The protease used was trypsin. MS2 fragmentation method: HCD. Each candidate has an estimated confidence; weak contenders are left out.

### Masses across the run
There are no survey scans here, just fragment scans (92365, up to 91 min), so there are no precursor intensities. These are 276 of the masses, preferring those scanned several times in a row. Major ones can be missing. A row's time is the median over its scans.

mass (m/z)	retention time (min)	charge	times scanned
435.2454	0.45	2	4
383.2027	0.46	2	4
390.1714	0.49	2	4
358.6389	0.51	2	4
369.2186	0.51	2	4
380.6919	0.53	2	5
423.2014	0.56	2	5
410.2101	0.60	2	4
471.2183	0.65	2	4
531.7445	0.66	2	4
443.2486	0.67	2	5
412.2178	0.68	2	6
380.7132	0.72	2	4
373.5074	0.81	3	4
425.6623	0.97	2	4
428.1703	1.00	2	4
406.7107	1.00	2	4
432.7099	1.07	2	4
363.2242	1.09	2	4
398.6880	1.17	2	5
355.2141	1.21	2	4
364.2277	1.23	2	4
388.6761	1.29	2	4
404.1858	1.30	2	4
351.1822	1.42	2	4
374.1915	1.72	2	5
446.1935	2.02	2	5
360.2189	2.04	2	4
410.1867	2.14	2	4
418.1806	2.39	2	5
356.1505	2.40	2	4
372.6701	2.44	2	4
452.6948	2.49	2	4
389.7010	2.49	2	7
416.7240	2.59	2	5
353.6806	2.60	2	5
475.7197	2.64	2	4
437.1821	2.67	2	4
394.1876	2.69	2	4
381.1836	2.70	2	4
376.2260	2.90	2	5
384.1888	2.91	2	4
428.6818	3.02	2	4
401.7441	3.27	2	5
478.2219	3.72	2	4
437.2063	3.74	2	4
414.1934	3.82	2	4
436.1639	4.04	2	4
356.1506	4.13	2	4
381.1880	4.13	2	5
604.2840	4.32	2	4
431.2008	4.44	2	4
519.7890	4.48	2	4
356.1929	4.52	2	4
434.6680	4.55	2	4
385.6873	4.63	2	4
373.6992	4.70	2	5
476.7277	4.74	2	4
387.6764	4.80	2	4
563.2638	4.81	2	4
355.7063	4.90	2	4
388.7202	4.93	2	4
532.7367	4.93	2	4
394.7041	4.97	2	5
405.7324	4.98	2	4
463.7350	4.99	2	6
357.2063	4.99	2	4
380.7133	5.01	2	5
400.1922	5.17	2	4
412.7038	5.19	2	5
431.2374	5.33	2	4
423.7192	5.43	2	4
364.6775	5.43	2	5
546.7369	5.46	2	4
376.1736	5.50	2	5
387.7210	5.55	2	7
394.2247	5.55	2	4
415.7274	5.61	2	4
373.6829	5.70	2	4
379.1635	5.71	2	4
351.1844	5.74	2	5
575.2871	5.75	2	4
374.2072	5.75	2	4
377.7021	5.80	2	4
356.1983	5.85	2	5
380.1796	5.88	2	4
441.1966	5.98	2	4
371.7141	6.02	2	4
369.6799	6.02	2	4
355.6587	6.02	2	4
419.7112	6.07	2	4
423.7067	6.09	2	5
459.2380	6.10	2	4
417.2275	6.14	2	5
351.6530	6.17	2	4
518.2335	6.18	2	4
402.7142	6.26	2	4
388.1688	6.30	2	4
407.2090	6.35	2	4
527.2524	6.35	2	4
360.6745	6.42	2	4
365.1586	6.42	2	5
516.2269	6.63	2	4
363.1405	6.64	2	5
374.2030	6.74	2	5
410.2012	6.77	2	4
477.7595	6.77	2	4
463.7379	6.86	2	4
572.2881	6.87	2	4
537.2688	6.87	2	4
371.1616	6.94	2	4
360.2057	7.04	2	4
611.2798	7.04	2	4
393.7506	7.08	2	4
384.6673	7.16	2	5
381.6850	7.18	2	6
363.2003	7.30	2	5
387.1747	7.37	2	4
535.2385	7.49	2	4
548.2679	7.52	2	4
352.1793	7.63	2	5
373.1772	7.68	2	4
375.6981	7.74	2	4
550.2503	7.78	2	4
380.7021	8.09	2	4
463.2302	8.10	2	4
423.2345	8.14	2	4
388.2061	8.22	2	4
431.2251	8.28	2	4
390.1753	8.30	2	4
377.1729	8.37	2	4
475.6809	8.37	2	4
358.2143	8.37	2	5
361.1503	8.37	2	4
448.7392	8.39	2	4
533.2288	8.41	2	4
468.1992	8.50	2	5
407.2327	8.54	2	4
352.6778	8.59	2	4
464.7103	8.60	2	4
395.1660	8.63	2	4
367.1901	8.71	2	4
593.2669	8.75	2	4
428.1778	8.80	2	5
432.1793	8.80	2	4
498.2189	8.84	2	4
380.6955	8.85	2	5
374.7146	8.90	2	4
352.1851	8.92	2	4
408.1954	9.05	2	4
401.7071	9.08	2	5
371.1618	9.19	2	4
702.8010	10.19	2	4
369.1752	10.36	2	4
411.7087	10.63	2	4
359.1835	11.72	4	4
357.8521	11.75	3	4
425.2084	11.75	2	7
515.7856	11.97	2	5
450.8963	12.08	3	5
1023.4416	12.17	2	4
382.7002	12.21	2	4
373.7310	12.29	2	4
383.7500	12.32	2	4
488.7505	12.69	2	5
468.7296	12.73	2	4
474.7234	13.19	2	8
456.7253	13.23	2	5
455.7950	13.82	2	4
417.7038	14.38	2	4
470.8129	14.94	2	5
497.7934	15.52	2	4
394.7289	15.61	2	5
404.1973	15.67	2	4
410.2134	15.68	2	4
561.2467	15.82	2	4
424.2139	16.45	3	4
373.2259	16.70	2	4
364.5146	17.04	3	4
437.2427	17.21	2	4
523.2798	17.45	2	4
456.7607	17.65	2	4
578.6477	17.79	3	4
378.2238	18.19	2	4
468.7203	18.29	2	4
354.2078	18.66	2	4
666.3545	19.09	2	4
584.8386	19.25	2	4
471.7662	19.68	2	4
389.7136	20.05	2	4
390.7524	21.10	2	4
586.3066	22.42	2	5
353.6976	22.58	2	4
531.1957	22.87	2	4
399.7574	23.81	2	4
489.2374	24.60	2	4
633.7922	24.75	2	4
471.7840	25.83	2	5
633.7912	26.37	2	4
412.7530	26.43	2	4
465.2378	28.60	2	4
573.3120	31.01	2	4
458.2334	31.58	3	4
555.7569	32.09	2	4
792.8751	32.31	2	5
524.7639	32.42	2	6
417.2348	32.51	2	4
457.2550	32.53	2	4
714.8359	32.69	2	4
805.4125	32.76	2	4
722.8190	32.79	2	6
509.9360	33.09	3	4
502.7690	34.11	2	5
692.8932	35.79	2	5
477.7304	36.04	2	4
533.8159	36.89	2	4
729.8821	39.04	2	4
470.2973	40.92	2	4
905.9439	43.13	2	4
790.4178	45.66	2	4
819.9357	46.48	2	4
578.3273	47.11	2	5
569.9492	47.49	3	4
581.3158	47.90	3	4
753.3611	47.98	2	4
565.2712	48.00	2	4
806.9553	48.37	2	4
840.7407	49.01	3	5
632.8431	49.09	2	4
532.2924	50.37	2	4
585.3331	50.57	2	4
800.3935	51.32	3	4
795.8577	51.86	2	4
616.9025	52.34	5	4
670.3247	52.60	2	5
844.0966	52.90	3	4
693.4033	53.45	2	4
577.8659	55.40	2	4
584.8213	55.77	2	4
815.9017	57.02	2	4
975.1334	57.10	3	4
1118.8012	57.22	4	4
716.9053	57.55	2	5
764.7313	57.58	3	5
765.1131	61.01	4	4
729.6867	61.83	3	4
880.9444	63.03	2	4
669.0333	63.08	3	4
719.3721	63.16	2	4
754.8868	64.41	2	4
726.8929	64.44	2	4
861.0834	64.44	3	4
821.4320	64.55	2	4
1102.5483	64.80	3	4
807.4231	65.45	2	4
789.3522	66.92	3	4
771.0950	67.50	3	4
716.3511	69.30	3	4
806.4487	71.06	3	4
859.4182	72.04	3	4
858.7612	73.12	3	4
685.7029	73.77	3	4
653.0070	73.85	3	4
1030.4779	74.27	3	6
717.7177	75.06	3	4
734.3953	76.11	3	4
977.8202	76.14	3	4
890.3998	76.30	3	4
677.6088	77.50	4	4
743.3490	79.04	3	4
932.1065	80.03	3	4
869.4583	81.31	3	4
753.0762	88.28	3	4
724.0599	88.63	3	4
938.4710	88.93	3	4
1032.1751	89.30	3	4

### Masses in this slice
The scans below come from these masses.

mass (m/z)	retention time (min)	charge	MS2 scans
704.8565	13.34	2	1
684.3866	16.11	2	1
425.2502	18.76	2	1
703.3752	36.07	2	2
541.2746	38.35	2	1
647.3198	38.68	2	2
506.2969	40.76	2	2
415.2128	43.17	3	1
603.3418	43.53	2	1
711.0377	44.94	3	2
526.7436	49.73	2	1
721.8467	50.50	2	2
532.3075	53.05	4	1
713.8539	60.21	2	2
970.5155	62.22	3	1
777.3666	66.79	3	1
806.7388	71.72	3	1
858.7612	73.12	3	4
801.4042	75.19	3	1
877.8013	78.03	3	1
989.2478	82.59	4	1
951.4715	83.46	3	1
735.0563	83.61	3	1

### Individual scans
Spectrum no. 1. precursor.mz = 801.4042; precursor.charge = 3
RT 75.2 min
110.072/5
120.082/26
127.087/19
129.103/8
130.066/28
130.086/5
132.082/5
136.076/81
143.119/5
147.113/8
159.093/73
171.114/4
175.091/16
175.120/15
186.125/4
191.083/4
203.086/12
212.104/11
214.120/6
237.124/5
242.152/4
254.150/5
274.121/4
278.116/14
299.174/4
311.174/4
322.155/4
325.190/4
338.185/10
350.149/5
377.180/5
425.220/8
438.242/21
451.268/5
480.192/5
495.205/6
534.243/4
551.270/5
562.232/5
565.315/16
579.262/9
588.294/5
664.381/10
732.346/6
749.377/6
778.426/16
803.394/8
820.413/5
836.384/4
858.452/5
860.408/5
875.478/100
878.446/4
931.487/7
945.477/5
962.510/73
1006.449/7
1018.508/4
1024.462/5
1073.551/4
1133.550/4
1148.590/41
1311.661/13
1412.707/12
Annotated peaks:
| m/z | ion |
|---|---|
| 175.12 | y1+ +R |
| 338.19 | y2+ +Y |
| 451.27 | y3+ +I |
| 565.32 | y4+ +N |
| 664.38 | y5+ +V |
| 778.43 | y6+ +N |
| 875.48 | y7+ +P |
| 438.24 | y7++ |
| 962.51 | y8+ +S |
| 1148.59 | y9+ +W |
| 1311.66 | y10+ +Y |
| 1412.71 | y11+ +T |
| 203.09 | b2+ +AM |
| 480.19 | b4+ +YN |
| 579.26 | b5+ +V |
| 749.38 | b7+ +GL |
| 820.41 | b8+ +A |
| 858.45 | y7-NH3+ |
| 945.48 | y8-NH3+ |
| 562.23 | b5-NH3+ |
| 732.35 | b7-NH3+ |
| 860.41 | b9-NH3+ |
| 1073.55 | b11-H2O+ |
| 175.09 | a2+ |
| 551.27 | a5+ |
| 143.12 | internal-GL-CO |
| 171.11 | internal-GL |
| 186.13 | internal-NV-CO |
| 212.10 | internal-PN |
| 214.12 | internal-NV |
| 242.15 | internal-GLA |
| 274.12 | internal-WS |
| 278.12 | internal-YN |
| 299.17 | internal-GLAG |
| 311.17 | internal-PNV |
| 322.16 | internal-YW-CO |
| 350.15 | internal-YW |
| 136.08 | imm(Y) |
| 159.09 | imm(W) |
Best match: AMYNVGLAGLTYWSPNVNIYR
Certainty: near certain, 99%

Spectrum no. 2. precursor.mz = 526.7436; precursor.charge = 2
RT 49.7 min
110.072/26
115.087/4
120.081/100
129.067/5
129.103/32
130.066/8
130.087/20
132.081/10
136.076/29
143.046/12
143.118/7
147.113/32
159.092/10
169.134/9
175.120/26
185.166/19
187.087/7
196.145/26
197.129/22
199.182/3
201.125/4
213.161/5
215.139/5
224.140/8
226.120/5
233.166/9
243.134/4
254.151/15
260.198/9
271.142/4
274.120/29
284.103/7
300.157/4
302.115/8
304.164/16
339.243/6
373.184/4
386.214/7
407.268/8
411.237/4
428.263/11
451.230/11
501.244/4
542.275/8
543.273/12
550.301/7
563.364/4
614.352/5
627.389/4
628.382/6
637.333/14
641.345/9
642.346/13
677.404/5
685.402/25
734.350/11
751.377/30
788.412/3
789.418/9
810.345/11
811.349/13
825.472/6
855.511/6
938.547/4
Annotated peaks:
| m/z | ion |
|---|---|
| 175.12 | y1+ +R |
| 304.16 | y2+ +E |
| 451.23 | y3+ +F |
| 550.30 | y4+ +V |
| 637.33 | y5+ +S |
| 751.38 | y6+ +N |
| 302.12 | b2+ +DW |
| 734.35 | y6-NH3+ |
| 284.10 | b2-H2O+ |
| 274.12 | a2+ |
| 120.08 | imm(F) |
| 159.09 | imm(W) |
Best match: DWNSVFER
Certainty: near certain, 99%

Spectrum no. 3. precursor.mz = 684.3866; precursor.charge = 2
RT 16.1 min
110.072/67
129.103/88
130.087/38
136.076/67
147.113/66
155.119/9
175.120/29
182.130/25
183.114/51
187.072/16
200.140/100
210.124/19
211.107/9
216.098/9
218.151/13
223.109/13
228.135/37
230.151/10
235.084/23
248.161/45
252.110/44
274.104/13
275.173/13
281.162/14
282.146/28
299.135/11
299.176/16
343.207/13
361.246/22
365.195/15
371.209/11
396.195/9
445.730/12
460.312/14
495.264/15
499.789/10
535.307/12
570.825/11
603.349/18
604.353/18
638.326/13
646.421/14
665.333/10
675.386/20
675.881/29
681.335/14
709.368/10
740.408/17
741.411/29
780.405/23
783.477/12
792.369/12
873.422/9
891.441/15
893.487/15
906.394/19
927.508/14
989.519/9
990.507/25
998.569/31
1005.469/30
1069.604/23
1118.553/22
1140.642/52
Annotated peaks:
| m/z | ion |
|---|---|
| 147.11 | y1+ +K |
| 248.16 | y2+ +T |
| 361.25 | y3+ +L |
| 460.31 | y4+ +V |
| 646.42 | y6+ +SV |
| 783.48 | y7+ +H |
| 998.57 | y10+ +GGT |
| 499.79 | y10++ |
| 1069.60 | y11+ +A |
| 535.31 | y11++ |
| 1140.64 | y12+ +A |
| 570.83 | y12++ |
| 228.14 | b2+ +QV |
| 299.18 | b3+ +A |
| 129.10 | y1-H2O+ |
| 130.09 | y1-NH3+ |
| 230.15 | y2-H2O+ |
| 210.12 | b2-H2O+ |
| 211.11 | b2-NH3+ |
| 281.16 | b3-H2O+ |
| 282.15 | b3-NH3+ |
| 792.37 | b9-NH3+ |
| 396.20 | b9-H2O++ |
| 891.44 | b10-NH3+ |
| 445.73 | b10-H2O++ |
| 989.52 | b11-H2O+ |
| 990.51 | b11-NH3+ |
| 495.26 | b11-H2O++ |
| 200.14 | a2+ |
| 675.39 | precursor-H2O++ |
| 675.88 | precursor-NH3++ |
| 216.10 | internal-GGT |
| 110.07 | imm(H) |
Best match: QVAAGGTHSVVLTK
Certainty: near certain, 99%

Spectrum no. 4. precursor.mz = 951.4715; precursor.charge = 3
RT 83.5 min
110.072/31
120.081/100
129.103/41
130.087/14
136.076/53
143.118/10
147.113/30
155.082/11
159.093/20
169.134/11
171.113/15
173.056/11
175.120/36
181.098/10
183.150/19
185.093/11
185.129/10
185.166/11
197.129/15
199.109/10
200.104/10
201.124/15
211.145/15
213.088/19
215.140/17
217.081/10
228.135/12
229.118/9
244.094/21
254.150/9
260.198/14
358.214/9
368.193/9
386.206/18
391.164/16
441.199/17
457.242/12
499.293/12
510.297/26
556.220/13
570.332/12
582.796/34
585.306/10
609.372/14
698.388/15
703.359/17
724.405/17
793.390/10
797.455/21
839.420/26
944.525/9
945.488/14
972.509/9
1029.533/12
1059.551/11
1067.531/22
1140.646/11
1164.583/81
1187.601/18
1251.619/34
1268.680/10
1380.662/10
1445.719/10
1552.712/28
Annotated peaks:
| m/z | ion |
|---|---|
| 147.11 | y1+ +K |
| 260.20 | y2+ +L |
| 510.30 | y4+ +SY |
| 839.42 | y7+ +DDV |
| 1067.53 | y9+ +DL |
| 1164.58 | y10+ +P |
| 582.80 | y10++ |
| 1251.62 | y11+ +S |
| 1380.66 | y12+ +E |
| 1552.71 | y14+ +GD |
| 171.11 | b2+ +LG |
| 228.14 | b3+ +G |
| 386.21 | b5+ +SA |
| 499.29 | b6+ +L |
| 570.33 | b7+ +A |
| 698.39 | b8+ +Q |
| 797.46 | b9+ +V |
| 944.53 | b10+ +F |
| 1059.55 | b11+ +D |
| 129.10 | y1-H2O+ |
| 130.09 | y1-NH3+ |
| 368.19 | b5-H2O+ |
| 143.12 | a2+ |
| 173.06 | internal-GD |
| 185.09 | internal-SP |
| 185.13 | internal-AL |
| 200.10 | internal-AQ |
| 201.12 | internal-DL-CO |
| 213.09 | internal-PD |
| 217.08 | internal-ES |
| 229.12 | internal-DL |
| 244.09 | internal-DQ |
| 391.16 | internal-FDQ |
| 441.20 | internal-PDLD |
| 120.08 | imm(F) |
| 136.08 | imm(Y) |
Best match: LGGSALAQVFDQIGDESPDLDDVSYLK
Certainty: very likely, 90%

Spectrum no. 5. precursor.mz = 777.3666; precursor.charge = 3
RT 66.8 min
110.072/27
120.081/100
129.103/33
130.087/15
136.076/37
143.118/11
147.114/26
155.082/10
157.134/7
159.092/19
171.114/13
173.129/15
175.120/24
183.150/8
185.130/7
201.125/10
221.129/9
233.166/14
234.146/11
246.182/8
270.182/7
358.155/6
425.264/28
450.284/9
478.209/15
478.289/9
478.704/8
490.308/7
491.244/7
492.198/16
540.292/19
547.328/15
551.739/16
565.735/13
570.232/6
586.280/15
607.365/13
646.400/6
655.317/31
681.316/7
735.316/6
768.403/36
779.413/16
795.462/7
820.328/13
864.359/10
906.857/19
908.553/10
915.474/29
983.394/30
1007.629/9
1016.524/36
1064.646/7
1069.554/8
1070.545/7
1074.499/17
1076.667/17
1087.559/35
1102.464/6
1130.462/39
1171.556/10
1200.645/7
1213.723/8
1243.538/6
Annotated peaks:
| m/z | ion |
|---|---|
| 175.12 | y1+ +R |
| 425.26 | y3+ +HI |
| 540.29 | y4+ +D |
| 655.32 | y5+ +D |
| 768.40 | y6+ +I |
| 915.47 | y7+ +F |
| 1016.52 | y8+ +T |
| 1087.56 | y9+ +A |
| 1200.65 | y10+ +I |
| 155.08 | b2+ +PG |
| 570.23 | b5+ +YDH |
| 820.33 | b7+ +SY |
| 983.39 | b8+ +Y |
| 492.20 | b8++ |
| 1130.46 | b9+ +F |
| 565.74 | b9++ |
| 1243.54 | b10+ +I |
| 1069.55 | y9-H2O+ |
| 1102.46 | a9+ |
| 157.13 | internal-IA-CO |
| 185.13 | internal-IA |
| 110.07 | imm(H) |
| 120.08 | imm(F) |
| 136.08 | imm(Y) |
Best match: PGYDHSYYFIATFIDDHIR
Certainty: near certain, 99%

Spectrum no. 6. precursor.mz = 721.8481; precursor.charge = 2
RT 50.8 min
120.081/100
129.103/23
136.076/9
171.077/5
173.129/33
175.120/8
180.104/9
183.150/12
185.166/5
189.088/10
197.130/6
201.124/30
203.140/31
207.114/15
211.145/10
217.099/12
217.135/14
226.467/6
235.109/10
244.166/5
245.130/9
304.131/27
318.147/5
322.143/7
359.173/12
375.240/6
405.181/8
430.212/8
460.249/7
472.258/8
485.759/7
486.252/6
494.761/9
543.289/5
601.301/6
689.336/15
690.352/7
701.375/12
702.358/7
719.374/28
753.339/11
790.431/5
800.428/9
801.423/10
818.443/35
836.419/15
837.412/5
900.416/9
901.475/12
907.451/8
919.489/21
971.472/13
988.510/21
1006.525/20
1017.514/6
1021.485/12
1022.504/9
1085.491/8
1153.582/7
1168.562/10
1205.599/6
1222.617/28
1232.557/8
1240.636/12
Annotated peaks:
| m/z | ion |
|---|---|
| 175.12 | y1+ +R |
| 753.34 | y7+ |
| 900.42 | y8+ +F |
| 1085.49 | y10+ +NA |
| 1232.56 | y11+ +F |
| 211.15 | b2+ +LP |
| 472.26 | b4+ +FN |
| 543.29 | b5+ +A |
| 690.35 | b6+ +F |
| 907.45 | y9-CH4SO+ |
| 1168.56 | y11-CH4SO+ |
| 183.15 | a2+ |
| 359.17 | internal-PFN |
| 430.21 | internal-PFNA |
| 120.08 | imm(F) |
Best match: LPFNAFGTMAM(+15.99)AR
Certainty: toss-up, 50%
Other candidates: LPFNAFGTM(+15.99)AMAR [toss-up, 45%]

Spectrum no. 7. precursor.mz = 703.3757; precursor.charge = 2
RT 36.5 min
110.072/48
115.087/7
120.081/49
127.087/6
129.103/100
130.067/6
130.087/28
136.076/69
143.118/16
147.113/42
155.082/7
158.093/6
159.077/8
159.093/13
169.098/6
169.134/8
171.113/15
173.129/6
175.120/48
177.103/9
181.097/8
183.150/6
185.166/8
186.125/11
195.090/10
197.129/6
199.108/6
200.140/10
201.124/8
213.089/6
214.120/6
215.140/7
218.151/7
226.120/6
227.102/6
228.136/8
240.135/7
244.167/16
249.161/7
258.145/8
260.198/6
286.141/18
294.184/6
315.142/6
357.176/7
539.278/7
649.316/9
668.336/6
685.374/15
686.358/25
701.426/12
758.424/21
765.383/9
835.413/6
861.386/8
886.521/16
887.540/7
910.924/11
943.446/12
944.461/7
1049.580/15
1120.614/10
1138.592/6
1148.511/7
Annotated peaks:
| m/z | ion |
|---|---|
| 175.12 | y1+ +R |
| 758.42 | y6+ |
| 886.52 | y7+ +K |
| 1049.58 | y8+ +Y |
| 1120.61 | y9+ +A |
| 286.14 | b3+ +ADV |
| 357.18 | b4+ +A |
| 158.09 | y1-NH3+ |
| 159.08 | a2+ |
| 258.15 | a3+ |
| 136.08 | imm(Y) |
Best match: ADVAYKNEINLR
Certainty: likely, 80%
Other candidates: something else [long shot, 20%]

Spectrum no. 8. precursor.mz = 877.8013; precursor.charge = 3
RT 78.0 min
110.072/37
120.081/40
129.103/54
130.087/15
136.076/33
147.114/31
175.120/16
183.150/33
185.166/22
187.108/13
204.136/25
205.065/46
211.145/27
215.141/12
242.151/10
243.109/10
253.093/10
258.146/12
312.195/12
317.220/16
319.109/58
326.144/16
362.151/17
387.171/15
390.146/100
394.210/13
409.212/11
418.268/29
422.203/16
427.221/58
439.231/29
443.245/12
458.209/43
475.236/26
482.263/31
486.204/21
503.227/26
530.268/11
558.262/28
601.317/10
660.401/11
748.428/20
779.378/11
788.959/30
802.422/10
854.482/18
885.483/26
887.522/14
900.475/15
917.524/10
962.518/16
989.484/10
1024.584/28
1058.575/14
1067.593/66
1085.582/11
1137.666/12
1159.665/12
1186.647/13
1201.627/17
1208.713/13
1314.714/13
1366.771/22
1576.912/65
Annotated peaks:
| m/z | ion |
|---|---|
| 147.11 | y1+ +K |
| 748.43 | y7+ |
| 885.48 | y8+ +H |
| 443.25 | y8++ |
| 1186.65 | y11+ +TTV |
| 1201.63 | b11+ |
| 601.32 | b11++ |
| 1314.71 | b12+ +L |
| 129.10 | y1-H2O+ |
| 130.09 | y1-NH3+ |
| 258.15 | y2-NH3+ |
| 1067.59 | y10-H2O+ |
| 185.17 | a2+ |
| 439.23 | internal-TTVH |
| 110.07 | imm(H) |
| 120.08 | imm(F) |
Best match: VIN(+0.98)DRFGIVEGLMTTVHSLTATQK
Certainty: long shot, 20%
Other candidates: VIN(+0.98)DRFGIVEGLMTTVHSITATQK [long shot, 20%]; something else [toss-up, 60%]

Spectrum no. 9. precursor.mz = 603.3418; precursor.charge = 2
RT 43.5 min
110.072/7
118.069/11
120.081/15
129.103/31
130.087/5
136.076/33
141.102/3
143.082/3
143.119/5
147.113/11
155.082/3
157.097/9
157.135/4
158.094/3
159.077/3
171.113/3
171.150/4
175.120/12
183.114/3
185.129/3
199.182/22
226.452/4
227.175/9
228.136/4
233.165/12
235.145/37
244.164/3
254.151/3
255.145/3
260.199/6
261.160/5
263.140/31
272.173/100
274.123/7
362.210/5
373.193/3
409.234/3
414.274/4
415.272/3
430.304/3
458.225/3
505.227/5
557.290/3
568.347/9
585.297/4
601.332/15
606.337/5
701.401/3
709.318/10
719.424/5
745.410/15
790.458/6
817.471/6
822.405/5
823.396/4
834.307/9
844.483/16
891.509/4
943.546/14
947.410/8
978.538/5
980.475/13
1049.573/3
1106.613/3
Annotated peaks:
| m/z | ion |
|---|---|
| 147.11 | y1+ +K |
| 260.20 | y2+ +L |
| 430.30 | y4+ +GI |
| 745.41 | y7+ +GEE |
| 844.48 | y8+ +V |
| 943.55 | y9+ +V |
| 1106.61 | y10+ +Y |
| 263.14 | b2+ +VY |
| 362.21 | b3+ +V |
| 129.10 | y1-H2O+ |
| 130.09 | y1-NH3+ |
| 235.15 | a2+ |
| 136.08 | imm(Y) |
Best match: VYVVGEEGILK
Certainty: near certain, 99%

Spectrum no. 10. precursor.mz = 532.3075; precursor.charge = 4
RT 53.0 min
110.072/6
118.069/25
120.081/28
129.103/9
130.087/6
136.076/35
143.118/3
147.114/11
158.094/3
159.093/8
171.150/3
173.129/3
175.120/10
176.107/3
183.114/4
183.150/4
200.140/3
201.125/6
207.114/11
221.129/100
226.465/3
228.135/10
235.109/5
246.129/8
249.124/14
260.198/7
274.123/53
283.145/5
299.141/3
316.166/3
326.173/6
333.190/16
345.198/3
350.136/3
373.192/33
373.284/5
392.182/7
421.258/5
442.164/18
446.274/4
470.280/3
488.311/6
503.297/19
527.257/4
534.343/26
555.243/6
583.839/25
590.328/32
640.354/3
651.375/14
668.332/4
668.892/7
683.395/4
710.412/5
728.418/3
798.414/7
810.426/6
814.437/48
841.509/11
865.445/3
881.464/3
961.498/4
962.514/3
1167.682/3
Annotated peaks:
| m/z | ion |
|---|---|
| 175.12 | y1+ +R |
| 333.19 | y3+ +SA |
| 446.27 | y4+ +I |
| 503.30 | y5+ +G |
| 590.33 | y6+ +S |
| 345.20 | y7++ +V |
| 228.14 | b3+ +AGV |
| 728.42 | b7+ |
| 841.51 | b8+ +L |
| 421.26 | b8++ |
| 583.84 | b11++ +PID |
| 668.89 | b13++ +IG |
| 651.38 | b20+++ |
| 158.09 | y1-NH3+ |
| 316.17 | y3-NH3+ |
| 710.41 | b7-H2O+ |
| 200.14 | a3+ |
| 326.17 | internal-PID |
| 110.07 | imm(H) |
Best match: AGVLLHHLPIDIGTVSGISAR
Certainty: near certain, 99%

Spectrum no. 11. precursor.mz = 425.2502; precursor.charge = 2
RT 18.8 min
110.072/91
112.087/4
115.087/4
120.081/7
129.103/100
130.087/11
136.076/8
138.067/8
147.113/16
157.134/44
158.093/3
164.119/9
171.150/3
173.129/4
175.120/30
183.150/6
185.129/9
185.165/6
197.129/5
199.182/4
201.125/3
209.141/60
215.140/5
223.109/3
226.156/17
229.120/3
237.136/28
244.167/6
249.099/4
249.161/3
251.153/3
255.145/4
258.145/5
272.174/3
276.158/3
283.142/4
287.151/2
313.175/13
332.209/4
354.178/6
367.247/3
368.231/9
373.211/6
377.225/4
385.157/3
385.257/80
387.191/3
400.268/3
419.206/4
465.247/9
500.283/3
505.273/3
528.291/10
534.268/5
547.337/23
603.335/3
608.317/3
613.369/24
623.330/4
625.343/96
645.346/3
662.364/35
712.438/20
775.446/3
Annotated peaks:
| m/z | ion |
|---|---|
| 175.12 | y1+ +R |
| 385.26 | y3+ +PI |
| 500.28 | y4+ +D |
| 613.37 | y5+ +L |
| 712.44 | y6+ +V |
| 237.14 | b2+ +HV |
| 465.25 | b4+ +LD |
| 158.09 | y1-NH3+ |
| 367.25 | y3-H2O+ |
| 368.23 | y3-NH3+ |
| 332.21 | b3-H2O+ |
| 209.14 | a2+ |
| 110.07 | imm(H) |
| 112.09 | imm(R-NH3) |
Best match: HVLDPIR
Certainty: near certain, 99%
Likely interfering peptide: ALDFRPK (2+, m/z 423.74): y1+ 147.11, b2+ 185.13, y2+ 244.17, y3+ 400.27, y4+ 547.34, y5+ 662.36, y6+ 775.45

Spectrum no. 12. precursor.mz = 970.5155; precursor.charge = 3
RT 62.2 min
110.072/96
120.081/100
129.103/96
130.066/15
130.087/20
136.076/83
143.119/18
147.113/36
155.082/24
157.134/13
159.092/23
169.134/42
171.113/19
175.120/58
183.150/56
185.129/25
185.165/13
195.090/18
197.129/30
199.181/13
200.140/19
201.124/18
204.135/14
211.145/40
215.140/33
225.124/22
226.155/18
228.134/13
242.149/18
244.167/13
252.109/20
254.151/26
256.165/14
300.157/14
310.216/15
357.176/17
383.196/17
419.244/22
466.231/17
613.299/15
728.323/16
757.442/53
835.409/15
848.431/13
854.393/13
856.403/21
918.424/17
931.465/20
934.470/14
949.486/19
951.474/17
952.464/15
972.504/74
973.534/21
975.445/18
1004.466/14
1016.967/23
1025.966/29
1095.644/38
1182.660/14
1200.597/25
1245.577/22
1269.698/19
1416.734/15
Annotated peaks:
| m/z | ion |
|---|---|
| 175.12 | y1+ +R |
| 419.24 | y3+ +PF |
| 757.44 | y7+ |
| 1095.64 | y10+ +PLQ |
| 1182.66 | y11+ +S |
| 1269.70 | y12+ +S |
| 848.43 | b9+ |
| 949.49 | b10+ +T |
| 1200.60 | b13+ +PPG |
| 931.47 | b10-H2O+ |
| 466.23 | b10-H2O++ |
| 242.15 | internal-AAV |
| 383.20 | internal-STPP |
| 110.07 | imm(H) |
| 120.08 | imm(F) |
Best match: TGSPAPHLSTPPGPPVFSSPLQPAAVPFR
Certainty: very likely, 90%

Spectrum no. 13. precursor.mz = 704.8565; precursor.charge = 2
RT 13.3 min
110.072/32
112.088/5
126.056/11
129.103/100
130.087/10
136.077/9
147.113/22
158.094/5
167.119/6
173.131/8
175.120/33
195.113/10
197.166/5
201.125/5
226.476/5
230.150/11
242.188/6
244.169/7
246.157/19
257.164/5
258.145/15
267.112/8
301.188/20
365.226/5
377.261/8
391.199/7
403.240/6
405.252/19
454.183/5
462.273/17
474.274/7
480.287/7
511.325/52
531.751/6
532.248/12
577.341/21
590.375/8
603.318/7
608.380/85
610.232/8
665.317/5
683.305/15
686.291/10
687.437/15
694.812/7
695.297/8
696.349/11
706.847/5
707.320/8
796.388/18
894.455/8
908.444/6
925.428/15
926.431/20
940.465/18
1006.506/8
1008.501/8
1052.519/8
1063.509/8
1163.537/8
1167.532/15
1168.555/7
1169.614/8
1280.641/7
Annotated peaks:
| m/z | ion |
|---|---|
| 147.11 | y1+ +K |
| 403.24 | y3+ +QQ |
| 474.27 | y4+ +A |
| 603.32 | y5+ +E |
| 894.46 | y7+ +YQ |
| 1052.52 | y9+ +SA |
| 1167.53 | y10+ +D |
| 1280.64 | y11+ +L |
| 242.19 | b2+ +KL |
| 1006.51 | b9+ |
| 129.10 | y1-H2O+ |
| 130.09 | y1-NH3+ |
| 257.16 | y2-H2O+ |
| 258.15 | y2-NH3+ |
| 696.35 | precursor-NH3++ |
| 136.08 | imm(Y) |
Best match: KLDSAYQEAQQK
Certainty: very likely, 90%
Likely interfering peptide: GGNDHEIYESER (2+, m/z 703.30): y1+ 175.12, y3+ 391.20, b6+ 610.23, y5+ 683.31, y6+ 796.39

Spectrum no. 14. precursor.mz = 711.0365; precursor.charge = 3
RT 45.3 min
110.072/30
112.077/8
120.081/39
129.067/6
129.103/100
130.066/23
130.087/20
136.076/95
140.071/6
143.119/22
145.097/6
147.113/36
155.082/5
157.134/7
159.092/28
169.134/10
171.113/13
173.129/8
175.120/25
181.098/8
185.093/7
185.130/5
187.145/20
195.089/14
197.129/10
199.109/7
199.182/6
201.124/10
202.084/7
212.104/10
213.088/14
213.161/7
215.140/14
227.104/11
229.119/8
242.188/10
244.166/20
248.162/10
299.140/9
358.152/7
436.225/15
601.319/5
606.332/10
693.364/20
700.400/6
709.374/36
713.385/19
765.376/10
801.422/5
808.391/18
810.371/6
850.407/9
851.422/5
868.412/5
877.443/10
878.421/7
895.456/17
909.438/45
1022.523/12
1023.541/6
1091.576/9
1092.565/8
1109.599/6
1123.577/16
Annotated peaks:
| m/z | ion |
|---|---|
| 147.11 | y1+ +K |
| 248.16 | y2+ +T |
| 436.23 | y4+ +GM |
| 606.33 | y6+ +GI |
| 693.36 | y7+ +S |
| 808.39 | y8+ +D |
| 909.44 | y9+ +T |
| 1022.52 | y10+ +I |
| 1123.58 | y11+ +T |
| 242.19 | b2+ +IK |
| 895.46 | b9+ |
| 1109.60 | b11+ +IT |
| 129.10 | y1-H2O+ |
| 130.09 | y1-NH3+ |
| 181.10 | y3-H2O++ |
| 877.44 | b9-H2O+ |
| 1091.58 | b11-H2O+ |
| 1092.57 | b11-NH3+ |
Best match: IKPDPDAGTITITDSGIGMTK
Certainty: near certain, 99%

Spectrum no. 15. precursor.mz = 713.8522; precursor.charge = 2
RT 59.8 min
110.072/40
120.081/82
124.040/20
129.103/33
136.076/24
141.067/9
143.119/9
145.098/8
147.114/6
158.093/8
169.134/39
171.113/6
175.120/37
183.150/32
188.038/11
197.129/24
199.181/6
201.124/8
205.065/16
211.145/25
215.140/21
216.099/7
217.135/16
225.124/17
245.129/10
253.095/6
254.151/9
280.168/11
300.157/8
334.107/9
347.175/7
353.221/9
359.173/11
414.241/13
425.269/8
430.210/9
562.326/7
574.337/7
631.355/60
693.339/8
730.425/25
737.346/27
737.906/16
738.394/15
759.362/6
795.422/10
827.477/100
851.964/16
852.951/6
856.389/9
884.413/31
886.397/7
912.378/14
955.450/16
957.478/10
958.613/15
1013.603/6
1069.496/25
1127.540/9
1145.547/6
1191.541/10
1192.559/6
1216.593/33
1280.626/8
Annotated peaks:
| m/z | ion |
|---|---|
| 175.12 | y1+ +R |
| 737.35 | y7+ |
| 884.41 | y8+ +F |
| 955.45 | y9+ +A |
| 1069.50 | y10+ +N |
| 211.15 | b2+ +LP |
| 158.09 | y1-NH3+ |
| 183.15 | a2+ |
| 359.17 | internal-PFN |
| 430.21 | internal-PFNA |
| 120.08 | imm(F) |
Best match: LPFNAFGTMAMAR
Certainty: near certain, 99%

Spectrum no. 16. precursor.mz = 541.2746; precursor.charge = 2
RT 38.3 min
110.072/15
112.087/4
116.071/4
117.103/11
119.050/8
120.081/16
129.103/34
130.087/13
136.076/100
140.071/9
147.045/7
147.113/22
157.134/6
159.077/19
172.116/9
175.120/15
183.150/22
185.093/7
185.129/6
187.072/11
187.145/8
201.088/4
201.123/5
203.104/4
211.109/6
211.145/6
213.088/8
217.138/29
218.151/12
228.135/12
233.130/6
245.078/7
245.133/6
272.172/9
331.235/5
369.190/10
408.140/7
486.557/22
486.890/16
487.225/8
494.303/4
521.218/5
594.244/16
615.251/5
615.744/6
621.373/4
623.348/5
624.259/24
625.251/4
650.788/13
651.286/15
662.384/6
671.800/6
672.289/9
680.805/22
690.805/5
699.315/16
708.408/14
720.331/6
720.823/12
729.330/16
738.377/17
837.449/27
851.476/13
Annotated peaks:
| m/z | ion |
|---|---|
| 147.11 | y1+ +K |
| 218.15 | y2+ +A |
| 331.24 | y3+ +L |
| 494.30 | y4+ +Y |
| 623.35 | y5+ +E |
| 738.38 | y6+ +D |
| 129.10 | y1-H2O+ |
| 130.09 | y1-NH3+ |
| 201.12 | y2-NH3+ |
| 213.09 | b2-H2O+ |
| 203.10 | a2+ |
| 136.08 | imm(Y) |
Best match: ETLDEYLAK
Certainty: near certain, 98%

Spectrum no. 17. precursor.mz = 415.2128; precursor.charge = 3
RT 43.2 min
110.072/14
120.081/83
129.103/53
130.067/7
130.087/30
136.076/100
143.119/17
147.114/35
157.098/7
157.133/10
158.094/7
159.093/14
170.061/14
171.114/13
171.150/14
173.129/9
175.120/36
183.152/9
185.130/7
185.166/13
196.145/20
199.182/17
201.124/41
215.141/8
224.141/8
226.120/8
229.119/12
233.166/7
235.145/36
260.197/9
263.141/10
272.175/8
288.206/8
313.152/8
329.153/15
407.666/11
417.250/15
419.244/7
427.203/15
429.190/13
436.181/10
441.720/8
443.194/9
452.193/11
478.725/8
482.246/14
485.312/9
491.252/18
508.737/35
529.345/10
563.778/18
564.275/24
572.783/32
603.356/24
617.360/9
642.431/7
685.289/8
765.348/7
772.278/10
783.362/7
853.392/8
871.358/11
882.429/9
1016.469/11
Against scan 9, this peptide measures about 37.95 Da heavier. The peaks in common include scan 9's b2+, y1+ and y2+. Shifted by that mass: scan 9's y7+ to 783.36, y8+ to 882.43.
Annotated peaks:
| m/z | ion |
|---|---|
| 147.11 | y1+ +K |
| 260.20 | y2+ +L |
| 783.36 | y7+ |
| 882.43 | y8+ +V |
| 441.72 | y8++ |
| 491.25 | y9++ +V |
| 572.78 | y10++ +Y |
| 263.14 | b2+ +VY |
| 685.29 | b6+ |
| 871.36 | b8+ +EG |
| 129.10 | y1-H2O+ |
| 130.09 | y1-NH3+ |
| 765.35 | y7-H2O+ |
| 482.25 | y9-H2O++ |
| 563.78 | y10-H2O++ |
| 564.28 | y10-NH3++ |
| 235.15 | a2+ |
| 136.08 | imm(Y) |
Best match: VYVVGEEGILK with a calcium ion in place of two protons (+37.947 Da); the site is not settled
Certainty: very likely, 90%

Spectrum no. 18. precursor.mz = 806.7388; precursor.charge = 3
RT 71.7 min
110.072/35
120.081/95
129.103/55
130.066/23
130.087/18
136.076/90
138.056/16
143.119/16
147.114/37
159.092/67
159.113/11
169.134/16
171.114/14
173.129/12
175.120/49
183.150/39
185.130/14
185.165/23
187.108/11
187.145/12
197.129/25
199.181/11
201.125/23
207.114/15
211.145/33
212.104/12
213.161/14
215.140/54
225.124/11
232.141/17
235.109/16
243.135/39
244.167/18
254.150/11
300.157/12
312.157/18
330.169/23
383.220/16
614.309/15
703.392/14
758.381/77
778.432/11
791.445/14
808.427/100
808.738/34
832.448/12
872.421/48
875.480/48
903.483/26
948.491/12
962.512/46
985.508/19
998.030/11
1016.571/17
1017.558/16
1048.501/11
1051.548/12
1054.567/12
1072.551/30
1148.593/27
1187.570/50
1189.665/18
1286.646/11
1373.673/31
Against scan 1, this peptide measures about 16.00 Da heavier. Recurring here: scan 1's y1+, y6+, y7+, y8+ and y9+.
Annotated peaks:
| m/z | ion |
|---|---|
| 175.12 | y1+ +R |
| 778.43 | y6+ |
| 875.48 | y7+ +P |
| 962.51 | y8+ +S |
| 1148.59 | y9+ +W |
| 903.48 | y16-H2O++ |
| 136.08 | imm(Y) |
| 159.09 | imm(W) |
Best match: AM(+15.99)YNVGLAGLTYWSPNVNIYR
Certainty: very likely, 90%

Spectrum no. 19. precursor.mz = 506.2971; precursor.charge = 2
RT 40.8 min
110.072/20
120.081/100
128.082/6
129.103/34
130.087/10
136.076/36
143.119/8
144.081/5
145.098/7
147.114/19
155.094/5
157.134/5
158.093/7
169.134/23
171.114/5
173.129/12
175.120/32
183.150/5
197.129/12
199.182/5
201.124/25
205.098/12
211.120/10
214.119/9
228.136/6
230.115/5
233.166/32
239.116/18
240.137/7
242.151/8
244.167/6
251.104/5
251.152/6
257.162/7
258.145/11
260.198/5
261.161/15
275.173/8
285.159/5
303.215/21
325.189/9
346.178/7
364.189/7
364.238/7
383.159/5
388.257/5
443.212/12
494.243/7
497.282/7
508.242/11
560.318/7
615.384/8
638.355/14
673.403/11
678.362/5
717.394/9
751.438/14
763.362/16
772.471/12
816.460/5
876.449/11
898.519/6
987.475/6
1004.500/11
Annotated peaks:
| m/z | ion |
|---|---|
| 147.11 | y1+ +K |
| 275.17 | y2+ +Q |
| 388.26 | y3+ +I |
| 638.36 | y5+ +SY |
| 751.44 | y6+ +I |
| 261.16 | b2+ +IF |
| 129.10 | y1-H2O+ |
| 130.09 | y1-NH3+ |
| 257.16 | y2-H2O+ |
| 258.15 | y2-NH3+ |
| 233.17 | a2+ |
| 346.18 | internal-ISY-H2O |
| 364.19 | internal-ISY |
| 120.08 | imm(F) |
| 136.08 | imm(Y) |
Best match: IFISYIQK
Certainty: near certain, 99%

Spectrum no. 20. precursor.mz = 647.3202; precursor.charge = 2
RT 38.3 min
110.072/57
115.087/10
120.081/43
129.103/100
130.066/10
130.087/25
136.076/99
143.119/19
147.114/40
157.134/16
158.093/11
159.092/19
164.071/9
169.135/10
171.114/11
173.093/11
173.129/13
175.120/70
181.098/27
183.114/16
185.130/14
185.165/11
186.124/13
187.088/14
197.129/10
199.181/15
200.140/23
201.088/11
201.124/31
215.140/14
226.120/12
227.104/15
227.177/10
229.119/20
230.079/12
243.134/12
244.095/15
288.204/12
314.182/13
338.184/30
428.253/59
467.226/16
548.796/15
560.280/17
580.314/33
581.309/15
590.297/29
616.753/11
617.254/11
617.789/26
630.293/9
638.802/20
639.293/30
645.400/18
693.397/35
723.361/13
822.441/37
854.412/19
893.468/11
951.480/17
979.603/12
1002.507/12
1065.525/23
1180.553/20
Annotated peaks:
| m/z | ion |
|---|---|
| 175.12 | y1+ +R |
| 338.18 | y2+ +Y |
| 467.23 | y3+ +E |
| 580.31 | y4+ +I |
| 693.40 | y5+ +I |
| 822.44 | y6+ +E |
| 951.48 | y7+ +E |
| 1065.53 | y8+ +N |
| 1180.55 | y9+ +D |
| 229.12 | b2+ +LD |
| 158.09 | y1-NH3+ |
| 201.12 | a2+ |
| 136.08 | imm(Y) |
Best match: LDNEEIIEYR
Certainty: near certain, 99%

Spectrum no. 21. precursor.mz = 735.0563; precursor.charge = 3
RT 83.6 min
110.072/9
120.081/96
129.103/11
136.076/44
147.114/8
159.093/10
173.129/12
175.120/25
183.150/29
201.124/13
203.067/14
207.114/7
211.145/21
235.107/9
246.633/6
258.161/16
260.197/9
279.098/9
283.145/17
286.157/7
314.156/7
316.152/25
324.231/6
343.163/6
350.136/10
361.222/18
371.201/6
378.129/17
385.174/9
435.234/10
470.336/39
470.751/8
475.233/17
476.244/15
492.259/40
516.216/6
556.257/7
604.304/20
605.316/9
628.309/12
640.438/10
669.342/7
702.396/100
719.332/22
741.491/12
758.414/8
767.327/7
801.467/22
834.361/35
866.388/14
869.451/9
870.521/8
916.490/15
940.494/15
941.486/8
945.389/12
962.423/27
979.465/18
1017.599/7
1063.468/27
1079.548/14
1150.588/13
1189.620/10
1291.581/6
Annotated peaks:
| m/z | ion |
|---|---|
| 175.12 | y1+ +R |
| 492.26 | y4+ +PGY |
| 246.63 | y4++ |
| 702.40 | y6+ +PI |
| 801.47 | y7+ +V |
| 916.49 | y8+ +D |
| 1079.55 | y9+ +Y |
| 1150.59 | y10+ +A |
| 286.16 | b2+ +WV |
| 628.31 | b6+ |
| 869.45 | b8+ +IQ |
| 940.49 | b9+ +A |
| 475.23 | y4-NH3+ |
| 258.16 | a2+ |
| 343.16 | internal-VGGE |
| 350.14 | internal-AYD |
| 136.08 | imm(Y) |
| 159.09 | imm(W) |
Best match: WVGGEVIQAIAYDVPIPGYR
Certainty: likely, 70%
Other candidates: WVGGEVLQALAYDVPIPGYR [long shot, 30%]
Likely interfering peptide: SDIMSIFDDLTQDDQDSVR (3+, m/z 734.00): b2+ 203.07, b3+ 316.15, y3+ 361.22, y5+ 604.30, y6+ 719.33, y7+ 834.36, y8+ 962.42, y9+ 1063.47, y11+ 1291.58

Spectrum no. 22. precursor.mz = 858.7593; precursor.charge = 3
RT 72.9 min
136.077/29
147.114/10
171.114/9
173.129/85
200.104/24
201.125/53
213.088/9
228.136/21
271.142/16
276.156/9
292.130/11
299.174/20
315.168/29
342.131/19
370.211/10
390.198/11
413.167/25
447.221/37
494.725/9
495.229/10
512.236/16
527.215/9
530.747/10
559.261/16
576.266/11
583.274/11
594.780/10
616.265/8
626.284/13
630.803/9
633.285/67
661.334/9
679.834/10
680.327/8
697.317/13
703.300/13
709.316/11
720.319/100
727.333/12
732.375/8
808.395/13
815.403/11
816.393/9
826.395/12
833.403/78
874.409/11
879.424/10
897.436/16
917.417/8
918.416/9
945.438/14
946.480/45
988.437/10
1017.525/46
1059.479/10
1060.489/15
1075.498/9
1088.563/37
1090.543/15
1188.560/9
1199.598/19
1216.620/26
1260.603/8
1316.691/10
Annotated peaks:
| m/z | ion |
|---|---|
| 147.11 | y1+ +K |
| 276.16 | y2+ +E |
| 390.20 | y3+ +N |
| 447.22 | y4+ +G |
| 576.27 | y5+ +E |
| 633.29 | y6+ +G |
| 720.32 | y7+ +S |
| 833.40 | y8+ +L |
| 946.48 | y9+ +I |
| 1017.53 | y10+ +A |
| 1088.56 | y11+ +A |
| 1216.62 | y12+ +Q |
| 201.13 | b2+ +SI |
| 315.17 | b3+ +N |
| 727.33 | b7+ |
| 826.40 | b8+ +V |
| 897.44 | b9+ +A |
| 1060.49 | b10+ +Y |
| 1188.56 | b12+ +GA |
| 616.27 | y6-NH3+ |
| 703.30 | y7-NH3+ |
| 1199.60 | y12-NH3+ |
| 709.32 | b7-H2O+ |
| 808.40 | b8-H2O+ |
| 879.42 | b9-H2O+ |
| 173.13 | a2+ |
| 171.11 | internal-AV |
| 200.10 | internal-QA |
| 213.09 | internal-PD |
| 228.14 | internal-IN |
| 271.14 | internal-QAA |
| 292.13 | internal-AYG |
| 299.17 | internal-AVQ |
| 342.13 | internal-PDE |
| 370.21 | internal-AAVQ |
| 413.17 | internal-PDEA |
| 512.24 | internal-PDEAV |
| 583.27 | internal-PDEAVA |
| 136.08 | imm(Y) |
Best match: SINPDEAVAYGAAVQAAILSGEGNEK
Certainty: very likely, 85%
Other candidates: something else [long shot, 15%]

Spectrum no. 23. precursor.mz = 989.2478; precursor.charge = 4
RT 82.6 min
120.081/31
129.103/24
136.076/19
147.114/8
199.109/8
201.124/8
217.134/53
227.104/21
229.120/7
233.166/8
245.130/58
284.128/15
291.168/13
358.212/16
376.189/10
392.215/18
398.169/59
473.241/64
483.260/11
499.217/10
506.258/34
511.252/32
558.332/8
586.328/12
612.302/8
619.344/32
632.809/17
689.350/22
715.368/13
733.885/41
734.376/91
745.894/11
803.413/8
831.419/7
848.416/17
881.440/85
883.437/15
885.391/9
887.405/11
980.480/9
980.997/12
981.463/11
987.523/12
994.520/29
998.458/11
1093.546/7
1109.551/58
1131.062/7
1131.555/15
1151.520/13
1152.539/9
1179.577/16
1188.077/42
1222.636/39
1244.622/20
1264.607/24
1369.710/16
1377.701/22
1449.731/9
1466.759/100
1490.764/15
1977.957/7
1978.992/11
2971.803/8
Annotated peaks:
| m/z | ion |
|---|---|
| 147.11 | y1+ +K |
| 291.17 | y3+ +GS |
| 392.22 | y4+ +T |
| 506.26 | y5+ +N |
| 619.34 | y6+ +I |
| 734.38 | y7+ +D |
| 881.44 | y8+ +F |
| 994.52 | y9+ +L |
| 1109.55 | y10+ +D |
| 1222.64 | y11+ +L |
| 1369.71 | y12+ +F |
| 1466.76 | y13+ +P |
| 733.89 | y13++ |
| 715.37 | b6+ |
| 887.41 | b8+ +GD |
| 1151.52 | b10+ +TY |
| 1264.61 | b11+ +L |
| 632.81 | b11++ |
| 1377.70 | b12+ +L |
| 689.35 | b12++ |
| 1490.76 | b13+ +L |
| 745.89 | b13++ |
| 831.42 | b15++ +NG |
| 1977.96 | b19+ |
| 1131.06 | b22++ +PEG |
| 1188.08 | b23++ +N |
| 1244.62 | b24++ +I |
| 129.10 | y1-H2O+ |
| 1449.73 | y13-NH3+ |
| 980.48 | b19-H2O++ |
| 981.00 | b19-NH3++ |
| 1093.55 | b21-H2O++ |
| 1179.58 | b23-NH3++ |
| 199.11 | internal-TP |
| 201.12 | internal-LD-CO |
| 217.13 | internal-PF-CO |
| 227.10 | internal-PE |
| 229.12 | internal-LD |
| 245.13 | internal-PF |
| 284.13 | internal-PEG |
| 358.21 | internal-IPF |
| 376.19 | internal-FLD |
| 398.17 | internal-PEGN |
| 473.24 | internal-PFLD |
| 511.25 | internal-PEGNI |
| 586.33 | internal-PFLDL |
| 120.08 | imm(F) |
| 136.08 | imm(Y) |
| 1131.56 | b22++ 13C |
Best match: VKKEDDGDTYLLLNGSGATPEGNIPFLDLFDINTGSK
Certainty: toss-up, 50%
Other candidates: VKKEDDGDTYILLNGSGATPEGNIPFLDLFDINTGSK [toss-up, 50%]

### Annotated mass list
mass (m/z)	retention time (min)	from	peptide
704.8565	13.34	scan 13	KLDSAYQEAQQK
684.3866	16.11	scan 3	QVAAGGTHSVVLTK
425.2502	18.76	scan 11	HVLDPIR
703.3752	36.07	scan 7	ADVAYKNEINLR (uncertain)
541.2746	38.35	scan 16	ETLDEYLAK
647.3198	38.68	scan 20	LDNEEIIEYR
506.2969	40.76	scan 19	IFISYIQK
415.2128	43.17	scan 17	VYVVGEEGILK + a calcium ion in place of two protons (+37.947 Da) (site open)
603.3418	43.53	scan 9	VYVVGEEGILK
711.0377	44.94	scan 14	IKPDPDAGTITITDSGIGMTK
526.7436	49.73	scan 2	DWNSVFER
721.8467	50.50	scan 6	LPFNAFGTMAM(+15.99)AR (site uncertain)
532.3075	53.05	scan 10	AGVLLHHLPIDIGTVSGISAR
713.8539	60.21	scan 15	LPFNAFGTMAMAR
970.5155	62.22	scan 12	TGSPAPHLSTPPGPPVFSSPLQPAAVPFR
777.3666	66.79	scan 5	PGYDHSYYFIATFIDDHIR
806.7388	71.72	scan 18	AM(+15.99)YNVGLAGLTYWSPNVNIYR
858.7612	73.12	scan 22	SINPDEAVAYGAAVQAAILSGEGNEK
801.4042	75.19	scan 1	AMYNVGLAGLTYWSPNVNIYR
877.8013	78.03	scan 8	VIN(+0.98)DRFGIVEGLMTTVHSLTATQK (only a guess)
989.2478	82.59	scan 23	VKKEDDGDTYLLLNGSGATPEGNIPFLDLFDINTGSK (I or L uncertain)
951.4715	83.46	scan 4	LGGSALAQVFDQIGDESPDLDDVSYLK
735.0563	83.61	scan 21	WVGGEVIQAIAYDVPIPGYR (I or L uncertain)